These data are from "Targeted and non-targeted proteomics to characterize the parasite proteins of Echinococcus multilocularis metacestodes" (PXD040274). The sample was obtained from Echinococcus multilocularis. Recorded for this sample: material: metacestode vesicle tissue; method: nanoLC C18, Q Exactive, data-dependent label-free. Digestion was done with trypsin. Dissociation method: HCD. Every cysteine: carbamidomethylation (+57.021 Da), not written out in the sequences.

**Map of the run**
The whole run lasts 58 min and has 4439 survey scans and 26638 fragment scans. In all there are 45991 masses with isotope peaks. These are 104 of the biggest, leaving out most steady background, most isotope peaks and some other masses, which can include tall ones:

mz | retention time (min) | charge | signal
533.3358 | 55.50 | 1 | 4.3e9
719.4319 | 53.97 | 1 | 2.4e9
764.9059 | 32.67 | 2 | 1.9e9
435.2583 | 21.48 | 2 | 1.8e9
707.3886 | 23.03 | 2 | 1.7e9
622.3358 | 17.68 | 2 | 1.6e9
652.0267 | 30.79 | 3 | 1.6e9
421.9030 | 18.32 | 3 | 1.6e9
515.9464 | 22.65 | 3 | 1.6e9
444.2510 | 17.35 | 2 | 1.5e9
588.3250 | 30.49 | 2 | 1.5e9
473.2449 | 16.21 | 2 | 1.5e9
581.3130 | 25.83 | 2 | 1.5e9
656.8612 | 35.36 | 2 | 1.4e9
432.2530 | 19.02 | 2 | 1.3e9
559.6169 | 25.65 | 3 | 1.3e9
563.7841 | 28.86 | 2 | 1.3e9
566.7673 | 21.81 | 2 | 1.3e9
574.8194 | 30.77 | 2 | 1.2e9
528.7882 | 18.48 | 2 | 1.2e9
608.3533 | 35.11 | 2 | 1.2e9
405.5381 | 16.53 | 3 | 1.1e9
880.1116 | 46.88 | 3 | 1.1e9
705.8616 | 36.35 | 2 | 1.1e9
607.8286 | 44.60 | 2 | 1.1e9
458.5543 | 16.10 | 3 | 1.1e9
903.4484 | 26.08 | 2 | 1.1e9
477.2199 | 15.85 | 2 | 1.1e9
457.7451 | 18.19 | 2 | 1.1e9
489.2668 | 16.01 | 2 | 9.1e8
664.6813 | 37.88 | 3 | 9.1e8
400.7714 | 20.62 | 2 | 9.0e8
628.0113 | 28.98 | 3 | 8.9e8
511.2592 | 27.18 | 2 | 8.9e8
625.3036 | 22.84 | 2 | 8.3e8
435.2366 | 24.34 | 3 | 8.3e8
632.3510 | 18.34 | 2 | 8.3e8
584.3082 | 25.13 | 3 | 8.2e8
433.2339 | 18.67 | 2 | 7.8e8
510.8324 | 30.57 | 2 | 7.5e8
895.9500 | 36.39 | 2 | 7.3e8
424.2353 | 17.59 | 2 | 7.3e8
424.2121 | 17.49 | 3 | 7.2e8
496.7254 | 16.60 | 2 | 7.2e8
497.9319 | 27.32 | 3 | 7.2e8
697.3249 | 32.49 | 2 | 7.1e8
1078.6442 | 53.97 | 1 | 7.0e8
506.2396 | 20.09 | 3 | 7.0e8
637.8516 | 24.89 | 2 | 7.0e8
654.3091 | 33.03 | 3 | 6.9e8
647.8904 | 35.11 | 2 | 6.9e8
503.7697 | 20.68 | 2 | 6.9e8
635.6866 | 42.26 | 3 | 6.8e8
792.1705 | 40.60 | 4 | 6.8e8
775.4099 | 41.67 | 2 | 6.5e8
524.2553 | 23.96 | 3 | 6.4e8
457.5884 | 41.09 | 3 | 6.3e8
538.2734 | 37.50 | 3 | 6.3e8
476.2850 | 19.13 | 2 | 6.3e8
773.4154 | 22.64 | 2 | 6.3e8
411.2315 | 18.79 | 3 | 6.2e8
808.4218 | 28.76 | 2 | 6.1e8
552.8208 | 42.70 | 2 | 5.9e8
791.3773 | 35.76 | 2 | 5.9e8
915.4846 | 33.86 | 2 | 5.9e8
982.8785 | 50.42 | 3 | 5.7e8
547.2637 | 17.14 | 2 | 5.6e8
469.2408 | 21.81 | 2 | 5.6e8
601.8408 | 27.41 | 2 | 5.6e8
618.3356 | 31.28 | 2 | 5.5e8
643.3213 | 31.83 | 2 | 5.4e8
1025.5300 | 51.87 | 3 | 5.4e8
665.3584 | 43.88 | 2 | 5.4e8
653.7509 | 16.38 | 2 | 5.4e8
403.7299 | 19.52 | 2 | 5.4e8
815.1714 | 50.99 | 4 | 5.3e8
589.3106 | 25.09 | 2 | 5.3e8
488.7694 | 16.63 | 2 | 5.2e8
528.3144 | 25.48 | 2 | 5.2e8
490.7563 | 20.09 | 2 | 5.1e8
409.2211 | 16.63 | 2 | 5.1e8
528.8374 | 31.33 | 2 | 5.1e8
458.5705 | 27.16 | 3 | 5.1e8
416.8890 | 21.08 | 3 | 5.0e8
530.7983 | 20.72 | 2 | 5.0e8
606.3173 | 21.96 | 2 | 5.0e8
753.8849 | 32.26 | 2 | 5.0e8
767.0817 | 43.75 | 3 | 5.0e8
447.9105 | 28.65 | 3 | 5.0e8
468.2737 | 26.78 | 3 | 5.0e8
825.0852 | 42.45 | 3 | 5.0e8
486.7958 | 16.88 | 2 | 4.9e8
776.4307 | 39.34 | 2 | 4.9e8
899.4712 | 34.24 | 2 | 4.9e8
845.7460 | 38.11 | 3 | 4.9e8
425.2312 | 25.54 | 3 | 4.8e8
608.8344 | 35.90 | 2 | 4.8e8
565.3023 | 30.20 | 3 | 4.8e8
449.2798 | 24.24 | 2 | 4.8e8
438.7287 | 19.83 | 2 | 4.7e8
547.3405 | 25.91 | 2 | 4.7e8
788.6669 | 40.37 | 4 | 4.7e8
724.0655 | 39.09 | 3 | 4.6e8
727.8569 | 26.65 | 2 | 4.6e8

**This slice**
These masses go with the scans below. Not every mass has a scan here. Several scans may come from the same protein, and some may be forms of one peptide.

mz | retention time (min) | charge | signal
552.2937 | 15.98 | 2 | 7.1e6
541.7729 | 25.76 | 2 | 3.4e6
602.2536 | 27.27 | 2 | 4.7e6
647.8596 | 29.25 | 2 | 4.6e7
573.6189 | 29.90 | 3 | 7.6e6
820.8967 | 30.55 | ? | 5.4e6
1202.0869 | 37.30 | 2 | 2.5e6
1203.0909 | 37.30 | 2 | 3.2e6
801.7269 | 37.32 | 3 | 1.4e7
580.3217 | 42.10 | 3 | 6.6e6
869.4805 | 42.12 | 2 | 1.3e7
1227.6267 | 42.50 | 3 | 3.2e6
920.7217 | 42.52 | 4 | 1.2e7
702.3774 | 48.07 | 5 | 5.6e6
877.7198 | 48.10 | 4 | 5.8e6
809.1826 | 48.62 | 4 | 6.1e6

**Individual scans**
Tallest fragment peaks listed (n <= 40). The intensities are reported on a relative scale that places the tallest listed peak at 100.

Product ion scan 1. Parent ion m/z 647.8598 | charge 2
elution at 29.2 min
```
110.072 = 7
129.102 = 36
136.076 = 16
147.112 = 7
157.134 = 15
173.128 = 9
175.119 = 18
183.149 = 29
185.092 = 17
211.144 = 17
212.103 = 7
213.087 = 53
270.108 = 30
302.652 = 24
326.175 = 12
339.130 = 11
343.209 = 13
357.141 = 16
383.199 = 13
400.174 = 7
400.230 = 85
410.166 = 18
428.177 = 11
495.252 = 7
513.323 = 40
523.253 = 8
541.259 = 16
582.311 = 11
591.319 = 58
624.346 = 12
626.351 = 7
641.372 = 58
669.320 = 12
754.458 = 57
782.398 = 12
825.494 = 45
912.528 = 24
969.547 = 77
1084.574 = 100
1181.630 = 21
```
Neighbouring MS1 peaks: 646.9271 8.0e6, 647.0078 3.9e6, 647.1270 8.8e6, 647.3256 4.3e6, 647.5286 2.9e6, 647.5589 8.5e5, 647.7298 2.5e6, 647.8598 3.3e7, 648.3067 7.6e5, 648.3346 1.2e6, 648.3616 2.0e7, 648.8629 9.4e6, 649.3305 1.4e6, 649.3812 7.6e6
Suggested sequence: LPDGSALQIGPAR
Confidence in the match: almost certain
Interpreted peaks: y1 = 175.119, a2 = 183.149, int PD-CO = 185.092, b2 = 211.144, int PD = 213.087, int PDG = 270.108, b3 = 326.175, y3 = 343.209, int PDGS = 357.141, y4 = 400.230, int PDGSA = 428.177, b6-H2O = 523.253, b6 = 541.259, y12-H2O^2 = 582.311, y12^2 = 591.319, y6-NH3 = 624.346, y6 = 641.372, y7 = 754.458, b8 = 782.398, y8 = 825.494, y9 = 912.528, y10 = 969.547, y11 = 1084.574, y12 = 1181.630

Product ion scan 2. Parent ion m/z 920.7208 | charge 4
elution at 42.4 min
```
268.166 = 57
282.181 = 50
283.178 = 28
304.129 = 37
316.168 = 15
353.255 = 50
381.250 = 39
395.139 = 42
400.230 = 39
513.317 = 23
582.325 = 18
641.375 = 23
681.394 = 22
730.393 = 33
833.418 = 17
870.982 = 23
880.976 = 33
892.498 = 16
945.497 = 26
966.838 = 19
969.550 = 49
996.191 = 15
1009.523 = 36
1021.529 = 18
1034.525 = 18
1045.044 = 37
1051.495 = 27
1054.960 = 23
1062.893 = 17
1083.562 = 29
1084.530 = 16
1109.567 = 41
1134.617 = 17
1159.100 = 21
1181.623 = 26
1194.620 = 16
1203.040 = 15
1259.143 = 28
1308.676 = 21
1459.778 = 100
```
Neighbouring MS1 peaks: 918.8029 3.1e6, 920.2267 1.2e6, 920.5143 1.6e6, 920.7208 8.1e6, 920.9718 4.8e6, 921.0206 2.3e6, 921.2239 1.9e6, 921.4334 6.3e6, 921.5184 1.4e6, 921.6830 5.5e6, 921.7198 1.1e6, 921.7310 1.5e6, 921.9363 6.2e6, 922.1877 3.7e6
Suggested sequence: SCFVSLSPGKVEAVEAQEFYRLPDGSALQIGPAR picked at isotope +1
Confidence in the match: highly likely
Interpreted peaks: int IGP = 268.166, int PGK = 283.178, b3 = 395.139, y4 = 400.230, y5 = 513.317, int PGKVEA = 582.325, y6 = 641.375, b22^3 = 833.418, y16^2 = 880.976, y17^2 = 945.497, y27^3 = 966.838, y10 = 969.550, y18^2 = 1009.523, y19^2 = 1045.044, y20^2 = 1109.567, y21^2 = 1159.100, y12 = 1181.623, y22^2 = 1194.620, y23^2 = 1259.143, y24^2 = 1308.676

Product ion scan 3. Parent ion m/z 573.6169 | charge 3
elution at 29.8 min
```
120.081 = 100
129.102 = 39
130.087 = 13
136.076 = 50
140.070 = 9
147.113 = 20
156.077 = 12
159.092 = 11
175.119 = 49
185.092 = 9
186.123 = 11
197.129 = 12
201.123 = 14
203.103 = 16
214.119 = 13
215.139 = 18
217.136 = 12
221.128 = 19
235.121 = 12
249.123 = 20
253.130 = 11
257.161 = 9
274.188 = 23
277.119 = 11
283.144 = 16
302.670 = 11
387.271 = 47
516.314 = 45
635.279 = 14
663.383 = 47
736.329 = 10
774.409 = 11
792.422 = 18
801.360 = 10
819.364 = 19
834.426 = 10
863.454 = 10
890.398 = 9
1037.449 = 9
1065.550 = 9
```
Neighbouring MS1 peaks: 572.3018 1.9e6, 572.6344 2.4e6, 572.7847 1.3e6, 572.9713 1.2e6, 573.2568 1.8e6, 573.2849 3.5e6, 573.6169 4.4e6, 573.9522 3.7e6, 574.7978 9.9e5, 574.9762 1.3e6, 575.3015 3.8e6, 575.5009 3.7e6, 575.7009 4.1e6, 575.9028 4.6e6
Suggested sequence: EGTDLHTTAEFEIVR picked at isotope +1
Confidence in the match: almost certain
Interpreted peaks: imm F = 120.081, y1 = 175.119, int TT-H2O = 185.092, int TT = 203.103, int EF-CO = 249.123, y2-NH3 = 257.161, y2 = 274.188, int EF = 277.119, y3 = 387.271, y4 = 516.314, b6-H2O = 635.279, y5 = 663.383, b7-H2O = 736.329, y6-H2O = 774.409, y6 = 792.422, y7 = 863.454, b10-H2O = 1037.449, y9 = 1065.550

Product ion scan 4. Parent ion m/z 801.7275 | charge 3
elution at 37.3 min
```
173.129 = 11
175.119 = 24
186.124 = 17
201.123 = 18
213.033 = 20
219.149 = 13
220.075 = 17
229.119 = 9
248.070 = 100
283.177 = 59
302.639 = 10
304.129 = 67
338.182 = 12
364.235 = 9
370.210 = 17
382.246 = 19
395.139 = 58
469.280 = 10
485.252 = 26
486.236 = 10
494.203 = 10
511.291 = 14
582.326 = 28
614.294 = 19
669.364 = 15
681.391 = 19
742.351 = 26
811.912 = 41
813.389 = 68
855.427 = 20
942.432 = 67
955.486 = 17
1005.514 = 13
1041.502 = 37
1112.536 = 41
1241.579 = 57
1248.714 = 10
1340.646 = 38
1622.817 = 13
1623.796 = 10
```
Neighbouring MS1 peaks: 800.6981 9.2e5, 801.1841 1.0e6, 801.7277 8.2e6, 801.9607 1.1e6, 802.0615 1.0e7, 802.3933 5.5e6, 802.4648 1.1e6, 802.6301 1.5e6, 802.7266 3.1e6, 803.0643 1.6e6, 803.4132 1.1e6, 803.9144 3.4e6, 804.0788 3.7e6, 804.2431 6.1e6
Suggested sequence: SCFVSLSPGKVEAVEAQEFYR
Confidence in the match: almost certain
Interpreted peaks: int SL-CO = 173.129, y1 = 175.119, int GK = 186.124, int SL = 201.123, a2 = 220.075, int VE = 229.119, b2 = 248.070, int PGK = 283.177, y2 = 338.182, int SPGK = 370.210, int PGKV = 382.246, b3 = 395.139, y3 = 485.252, b4 = 494.203, int PGKVE = 511.291, int PGKVEA = 582.326, y4 = 614.294, y5 = 742.351, y14^2 = 811.912, y6 = 813.389, y15^2 = 855.427, y7 = 942.432, y17^2 = 955.486, y8 = 1041.502, y9 = 1112.536, y10 = 1241.579, y11 = 1340.646, y14 = 1622.817

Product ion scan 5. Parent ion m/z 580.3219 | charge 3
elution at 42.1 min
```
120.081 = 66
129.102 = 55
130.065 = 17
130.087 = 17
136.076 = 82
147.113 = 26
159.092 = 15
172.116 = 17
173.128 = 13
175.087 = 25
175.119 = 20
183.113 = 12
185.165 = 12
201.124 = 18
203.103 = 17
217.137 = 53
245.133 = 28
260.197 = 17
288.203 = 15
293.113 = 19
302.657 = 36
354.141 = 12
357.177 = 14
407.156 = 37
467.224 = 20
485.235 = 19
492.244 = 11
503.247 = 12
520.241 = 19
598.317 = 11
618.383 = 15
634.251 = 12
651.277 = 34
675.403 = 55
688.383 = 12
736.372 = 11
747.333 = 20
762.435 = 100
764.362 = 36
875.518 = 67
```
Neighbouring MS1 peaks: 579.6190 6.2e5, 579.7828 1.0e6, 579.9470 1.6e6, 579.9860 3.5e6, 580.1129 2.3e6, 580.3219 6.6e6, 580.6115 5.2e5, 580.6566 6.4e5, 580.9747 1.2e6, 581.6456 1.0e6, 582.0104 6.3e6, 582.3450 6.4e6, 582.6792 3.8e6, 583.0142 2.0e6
Suggested sequence: MLYENIVLSGGSTLLK picked at isotope +1
Confidence in the match: almost certain
Interpreted peaks: y1-H2O = 129.102, y1-NH3 = 130.087, imm Y = 136.076, y1 = 147.113, int LS-CO = 173.128, int LS-H2O = 183.113, int LS = 201.124, a2 = 217.137, b2 = 245.133, y2 = 260.197, int YE = 293.113, int ENI = 357.177, int YEN = 407.156, int LYEN = 520.241, y6 = 618.383, b5-NH3 = 634.251, b5 = 651.277, y7 = 675.403, a6 = 736.372, b6-NH3 = 747.333, y8 = 762.435, b6 = 764.362, y9 = 875.518

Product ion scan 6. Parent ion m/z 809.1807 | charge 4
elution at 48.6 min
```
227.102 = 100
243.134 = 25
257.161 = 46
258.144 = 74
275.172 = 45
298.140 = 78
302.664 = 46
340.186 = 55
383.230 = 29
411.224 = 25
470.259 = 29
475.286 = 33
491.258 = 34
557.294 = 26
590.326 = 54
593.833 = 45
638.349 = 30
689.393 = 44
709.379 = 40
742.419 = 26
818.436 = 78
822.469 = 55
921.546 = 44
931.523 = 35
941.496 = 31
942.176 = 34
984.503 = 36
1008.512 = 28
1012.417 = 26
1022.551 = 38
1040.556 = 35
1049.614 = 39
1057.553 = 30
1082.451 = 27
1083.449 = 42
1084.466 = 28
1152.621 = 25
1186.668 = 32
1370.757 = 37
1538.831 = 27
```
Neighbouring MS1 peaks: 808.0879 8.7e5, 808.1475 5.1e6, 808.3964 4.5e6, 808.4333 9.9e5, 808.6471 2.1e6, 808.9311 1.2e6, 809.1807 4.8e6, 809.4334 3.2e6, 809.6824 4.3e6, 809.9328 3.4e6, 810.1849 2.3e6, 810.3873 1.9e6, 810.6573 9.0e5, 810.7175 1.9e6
Suggested sequence: APELLFRPDLIGEEYFGVHQVLAYSIQK picked at isotope +1
Confidence in the match: highly likely
Interpreted peaks: int PE = 227.102, int EL = 243.134, y2-H2O = 257.161, y2-NH3 = 258.144, y2 = 275.172, b3 = 298.140, int PEL = 340.186, a4 = 383.230, b4 = 411.224, y4 = 475.286, y10^2 = 593.833, y5 = 638.349, y6 = 709.379, y14-NH3^2 = 818.436, y7 = 822.469, y8 = 921.546, y24^3 = 941.496, y17^2 = 984.503, y9 = 1049.614, b10 = 1152.621, y10 = 1186.668

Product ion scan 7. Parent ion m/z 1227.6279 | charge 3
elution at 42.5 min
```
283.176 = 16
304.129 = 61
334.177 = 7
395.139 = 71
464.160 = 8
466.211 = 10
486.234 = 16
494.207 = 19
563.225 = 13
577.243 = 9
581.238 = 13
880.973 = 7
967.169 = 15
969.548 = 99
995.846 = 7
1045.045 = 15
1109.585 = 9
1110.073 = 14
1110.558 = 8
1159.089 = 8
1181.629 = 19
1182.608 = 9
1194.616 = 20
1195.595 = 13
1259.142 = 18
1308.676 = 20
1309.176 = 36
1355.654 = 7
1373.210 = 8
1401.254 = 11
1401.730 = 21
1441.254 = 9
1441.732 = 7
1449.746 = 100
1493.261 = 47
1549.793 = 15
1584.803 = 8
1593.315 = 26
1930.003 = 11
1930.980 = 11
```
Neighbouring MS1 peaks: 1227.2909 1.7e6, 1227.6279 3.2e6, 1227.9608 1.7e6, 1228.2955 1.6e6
Suggested sequence: SCFVSLSPGKVEAVEAQEFYRLPDGSALQIGPAR picked at isotope +2
Confidence in the match: highly likely
Interpreted peaks: int PGK = 283.176, int FVS = 334.177, b3 = 395.139, a4 = 466.211, b4 = 494.207, b5-H2O = 563.225, b5 = 581.238, y16^2 = 880.973, y10 = 969.548, y19^2 = 1045.045, y21^2 = 1159.089, y12 = 1181.629, y22^2 = 1194.616, y23^2 = 1259.142, y24^2 = 1308.676, y24^2 isotope = 1309.176, b24^2 = 1355.654, y27-NH3^2 = 1441.254, y27^2 = 1449.746, y28^2 = 1493.261, y29^2 = 1549.793, y30-NH3^2 = 1584.803, y30^2 = 1593.315

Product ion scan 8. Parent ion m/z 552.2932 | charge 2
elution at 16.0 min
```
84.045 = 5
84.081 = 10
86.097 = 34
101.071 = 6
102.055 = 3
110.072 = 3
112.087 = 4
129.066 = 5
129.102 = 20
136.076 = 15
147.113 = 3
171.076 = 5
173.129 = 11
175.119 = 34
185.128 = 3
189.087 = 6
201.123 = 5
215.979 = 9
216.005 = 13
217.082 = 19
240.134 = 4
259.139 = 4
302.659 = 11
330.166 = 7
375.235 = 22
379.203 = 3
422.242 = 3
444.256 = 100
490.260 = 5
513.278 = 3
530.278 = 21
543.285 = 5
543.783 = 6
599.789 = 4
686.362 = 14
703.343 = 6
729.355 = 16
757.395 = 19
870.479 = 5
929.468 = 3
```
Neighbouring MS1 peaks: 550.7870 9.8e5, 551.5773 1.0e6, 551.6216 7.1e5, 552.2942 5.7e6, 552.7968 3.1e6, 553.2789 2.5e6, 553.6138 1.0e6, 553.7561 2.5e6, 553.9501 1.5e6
Suggested sequence: TDLAGRDVTR
Confidence in the match: almost certain
Interpreted peaks: imm L/I = 86.097, int AG-CO = 101.071, imm R-NH3 = 112.087, int AG = 129.066, int VT-CO = 173.129, y1 = 175.119, int LA = 185.128, a2 = 189.087, int VT = 201.123, b2 = 217.082, y2-NH3 = 259.139, b3 = 330.166, y3 = 375.235, y7-NH3^2 = 379.203, y8^2 = 444.256, y4 = 490.260, precursor-H2O^2 = 543.285, precursor-NH3^2 = 543.783, y6-NH3 = 686.362, b7 = 729.355, y7-NH3 = 757.395, y8-NH3 = 870.479, b9 = 929.468

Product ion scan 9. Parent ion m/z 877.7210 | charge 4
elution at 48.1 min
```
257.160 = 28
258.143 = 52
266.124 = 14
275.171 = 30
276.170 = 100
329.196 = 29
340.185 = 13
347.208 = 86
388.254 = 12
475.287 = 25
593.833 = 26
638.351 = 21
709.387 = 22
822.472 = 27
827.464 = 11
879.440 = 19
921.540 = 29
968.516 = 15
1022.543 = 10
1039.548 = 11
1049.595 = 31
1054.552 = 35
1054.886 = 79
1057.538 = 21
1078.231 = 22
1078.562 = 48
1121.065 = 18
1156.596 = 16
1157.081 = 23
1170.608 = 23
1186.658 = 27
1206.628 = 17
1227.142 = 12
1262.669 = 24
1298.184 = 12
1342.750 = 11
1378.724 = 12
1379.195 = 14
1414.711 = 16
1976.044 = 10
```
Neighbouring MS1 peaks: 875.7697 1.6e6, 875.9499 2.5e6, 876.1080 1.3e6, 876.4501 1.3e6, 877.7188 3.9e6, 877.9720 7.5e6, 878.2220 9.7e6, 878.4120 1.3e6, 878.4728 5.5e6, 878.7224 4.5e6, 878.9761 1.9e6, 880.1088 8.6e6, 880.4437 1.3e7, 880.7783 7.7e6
Suggested sequence: FKAPELLFRPDLIGEEYFGVHQVLAYSIQK
Confidence in the match: highly likely
Interpreted peaks: y2-H2O = 257.160, y2-NH3 = 258.143, int HQ = 266.124, y2 = 275.171, b2 = 276.170, b3-H2O = 329.196, int PEL = 340.185, b3 = 347.208, y3 = 388.254, y4 = 475.287, y10^2 = 593.833, y5 = 638.351, y6 = 709.387, y7 = 822.472, y8 = 921.540, y9 = 1049.595, y27^3 = 1054.552, y27^3 isotope = 1054.886, y28^3 = 1078.231, b28^3 = 1078.562, y10 = 1186.658, y12 = 1342.750

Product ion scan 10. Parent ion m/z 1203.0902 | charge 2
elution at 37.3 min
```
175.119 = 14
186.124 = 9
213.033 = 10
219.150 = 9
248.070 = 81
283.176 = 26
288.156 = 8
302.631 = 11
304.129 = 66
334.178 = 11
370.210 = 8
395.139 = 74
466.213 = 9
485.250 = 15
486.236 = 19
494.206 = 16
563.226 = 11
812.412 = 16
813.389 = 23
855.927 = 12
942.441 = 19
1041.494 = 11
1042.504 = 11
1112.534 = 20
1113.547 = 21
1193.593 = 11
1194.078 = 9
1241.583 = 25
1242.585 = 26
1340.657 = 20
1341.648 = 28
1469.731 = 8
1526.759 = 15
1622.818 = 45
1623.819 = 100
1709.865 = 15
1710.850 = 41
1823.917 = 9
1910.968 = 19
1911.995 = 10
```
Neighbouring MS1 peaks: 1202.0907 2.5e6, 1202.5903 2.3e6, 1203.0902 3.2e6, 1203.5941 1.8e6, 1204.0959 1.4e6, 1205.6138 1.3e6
Suggested sequence: SCFVSLSPGKVEAVEAQEFYR picked at isotope +2
Confidence in the match: almost certain
Interpreted peaks: y1 = 175.119, int GK = 186.124, b2 = 248.070, int PGK = 283.176, int SLS = 288.156, int FVS = 334.178, int SPGK = 370.210, b3 = 395.139, a4 = 466.213, y3 = 485.250, b4 = 494.206, b5-H2O = 563.226, y6 = 813.389, y7 = 942.441, y8 = 1041.494, y8 isotope = 1042.504, y9 = 1112.534, y9 isotope = 1113.547, precursor-NH3^2 = 1193.593, y10 = 1241.583, y10 isotope = 1242.585, y11 = 1340.657, y14 = 1622.818, y14 isotope = 1623.819, y15 = 1709.865

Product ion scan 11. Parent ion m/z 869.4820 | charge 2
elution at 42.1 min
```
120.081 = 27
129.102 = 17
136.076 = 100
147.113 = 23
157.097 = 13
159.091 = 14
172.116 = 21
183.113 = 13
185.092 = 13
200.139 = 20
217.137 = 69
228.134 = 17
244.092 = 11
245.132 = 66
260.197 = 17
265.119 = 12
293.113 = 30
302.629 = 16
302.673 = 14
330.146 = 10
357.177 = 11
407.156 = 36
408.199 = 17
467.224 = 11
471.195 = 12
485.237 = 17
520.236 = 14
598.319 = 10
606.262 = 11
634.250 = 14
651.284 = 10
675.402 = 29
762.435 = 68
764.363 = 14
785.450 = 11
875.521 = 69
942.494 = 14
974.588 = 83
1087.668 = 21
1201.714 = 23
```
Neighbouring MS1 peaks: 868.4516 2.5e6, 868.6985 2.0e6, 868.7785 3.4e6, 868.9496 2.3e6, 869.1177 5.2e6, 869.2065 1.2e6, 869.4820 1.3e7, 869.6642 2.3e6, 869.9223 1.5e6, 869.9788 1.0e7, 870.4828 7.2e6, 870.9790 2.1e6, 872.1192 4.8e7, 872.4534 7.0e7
Suggested sequence: MLYENIVLSGGSTLLK
Confidence in the match: highly likely
Interpreted peaks: y1-H2O = 129.102, imm Y = 136.076, y1 = 147.113, int NI-CO = 200.139, a2 = 217.137, int NI = 228.134, int EN = 244.092, b2 = 245.132, y2 = 260.197, int YE-CO = 265.119, int YE = 293.113, int ENI = 357.177, int YEN = 407.156, b3 = 408.199, int LYEN = 520.236, b5-NH3 = 634.250, b5 = 651.284, y7 = 675.402, y8 = 762.435, b6 = 764.363, y9 = 875.521, y10 = 974.588, y11 = 1087.668, y12 = 1201.714

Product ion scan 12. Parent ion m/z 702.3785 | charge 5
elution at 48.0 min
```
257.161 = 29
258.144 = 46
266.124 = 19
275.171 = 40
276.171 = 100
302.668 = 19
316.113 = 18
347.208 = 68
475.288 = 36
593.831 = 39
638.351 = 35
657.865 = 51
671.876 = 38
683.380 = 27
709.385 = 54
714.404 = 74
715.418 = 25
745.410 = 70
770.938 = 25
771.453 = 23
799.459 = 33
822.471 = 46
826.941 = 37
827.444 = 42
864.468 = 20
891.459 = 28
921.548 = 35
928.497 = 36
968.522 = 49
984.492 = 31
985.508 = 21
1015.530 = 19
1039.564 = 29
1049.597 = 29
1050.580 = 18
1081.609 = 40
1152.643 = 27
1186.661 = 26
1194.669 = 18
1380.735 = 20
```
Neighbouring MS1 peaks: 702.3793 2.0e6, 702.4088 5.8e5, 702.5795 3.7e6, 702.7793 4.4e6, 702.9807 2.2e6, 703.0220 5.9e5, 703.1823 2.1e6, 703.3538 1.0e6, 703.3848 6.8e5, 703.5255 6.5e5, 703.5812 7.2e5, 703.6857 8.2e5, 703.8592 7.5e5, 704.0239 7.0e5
Same neutral mass as scan 9, at another charge and at about the same time. Shared peaks include that scan's y4, y5, y6, y7, y8, y9, y10 and y10^2.
Suggested sequence: FKAPELLFRPDLIGEEYFGVHQVLAYSIQK
Confidence in the match: almost certain
Interpreted peaks: y2-H2O = 257.161, y2-NH3 = 258.144, int HQ = 266.124, y2 = 275.171, b2 = 276.171, int GEE = 316.113, b3 = 347.208, y4 = 475.288, y10^2 = 593.831, y5 = 638.351, b11^2 = 657.865, y12^2 = 671.876, y6 = 709.385, b12^2 = 714.404, y13^2 = 745.410, b13^2 = 770.938, b7 = 799.459, y7 = 822.471, y14^2 = 826.941, y14^2 isotope = 827.444, y15^2 = 891.459, y8 = 921.548, b16^2 = 928.497, y17^2 = 984.492, y9 = 1049.597, y10 = 1186.661

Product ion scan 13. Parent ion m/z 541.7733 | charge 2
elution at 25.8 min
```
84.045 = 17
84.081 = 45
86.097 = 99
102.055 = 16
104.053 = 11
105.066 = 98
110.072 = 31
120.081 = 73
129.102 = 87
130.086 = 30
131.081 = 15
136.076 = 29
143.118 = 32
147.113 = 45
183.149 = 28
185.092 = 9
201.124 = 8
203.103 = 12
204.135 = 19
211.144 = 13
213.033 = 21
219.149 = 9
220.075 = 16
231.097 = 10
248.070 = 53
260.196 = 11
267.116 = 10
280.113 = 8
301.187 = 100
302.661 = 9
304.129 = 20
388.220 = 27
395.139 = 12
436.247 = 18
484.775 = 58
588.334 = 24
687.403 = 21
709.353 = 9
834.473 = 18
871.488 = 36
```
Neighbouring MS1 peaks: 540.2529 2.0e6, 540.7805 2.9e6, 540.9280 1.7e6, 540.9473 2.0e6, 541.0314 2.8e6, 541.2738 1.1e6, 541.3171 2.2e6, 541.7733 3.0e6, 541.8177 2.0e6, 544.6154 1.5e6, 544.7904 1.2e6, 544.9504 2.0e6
Suggested sequence: SCFVSLSPGK picked at isotope +1
Confidence in the match: almost certain
Interpreted peaks: imm K-NH3 = 84.081, imm L/I = 86.097, imm F = 120.081, y1-H2O = 129.102, y1-NH3 = 130.086, y1 = 147.113, int SP = 185.092, int SL = 201.124, y2 = 204.135, a2 = 220.075, b2 = 248.070, y3 = 301.187, y4 = 388.220, b3 = 395.139, y6 = 588.334, y7 = 687.403, y8 = 834.473

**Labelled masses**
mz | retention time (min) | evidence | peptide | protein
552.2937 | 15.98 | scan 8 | TDLAGRDVTR | Beta centractin (A0A068YIV9)
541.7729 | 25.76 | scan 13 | SCFVSLSPGK picked at isotope +1 | Beta centractin (A0A068YIV9)
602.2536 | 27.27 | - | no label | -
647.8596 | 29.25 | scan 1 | LPDGSALQIGPAR | Beta centractin (A0A068YIV9)
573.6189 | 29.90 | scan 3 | EGTDLHTTAEFEIVR picked at isotope +1 | Beta centractin (A0A068YIV9)
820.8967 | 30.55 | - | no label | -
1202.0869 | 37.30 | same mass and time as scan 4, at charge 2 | SCFVSLSPGKVEAVEAQEFYR | Beta centractin (A0A068YIV9)
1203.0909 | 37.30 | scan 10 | SCFVSLSPGKVEAVEAQEFYR picked at isotope +2 | Beta centractin (A0A068YIV9)
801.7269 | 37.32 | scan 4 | SCFVSLSPGKVEAVEAQEFYR | Beta centractin (A0A068YIV9)
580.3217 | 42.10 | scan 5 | MLYENIVLSGGSTLLK picked at isotope +1 | Beta centractin (A0A068YIV9)
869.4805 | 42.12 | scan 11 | MLYENIVLSGGSTLLK | Beta centractin (A0A068YIV9)
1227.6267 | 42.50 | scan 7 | SCFVSLSPGKVEAVEAQEFYRLPDGSALQIGPAR picked at isotope +2 | Beta centractin (A0A068YIV9)
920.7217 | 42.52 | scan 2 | SCFVSLSPGKVEAVEAQEFYRLPDGSALQIGPAR picked at isotope +1 | Beta centractin (A0A068YIV9)
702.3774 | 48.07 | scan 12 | FKAPELLFRPDLIGEEYFGVHQVLAYSIQK | Beta centractin (A0A068YIV9)
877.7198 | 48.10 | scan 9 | FKAPELLFRPDLIGEEYFGVHQVLAYSIQK | Beta centractin (A0A068YIV9)
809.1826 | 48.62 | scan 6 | APELLFRPDLIGEEYFGVHQVLAYSIQK picked at isotope +1 | Beta centractin (A0A068YIV9)

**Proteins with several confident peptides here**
- Scans 1, 2, 3, 4, 5, 6, 7, 8, 9, 10, 11, 12 and 13: 9 peptides of Beta centractin (EmuJ_000994000, A0A068YIV9). These scans cover residues 181-190, 199-213, 219-282 and 290-305 of its 395 residues.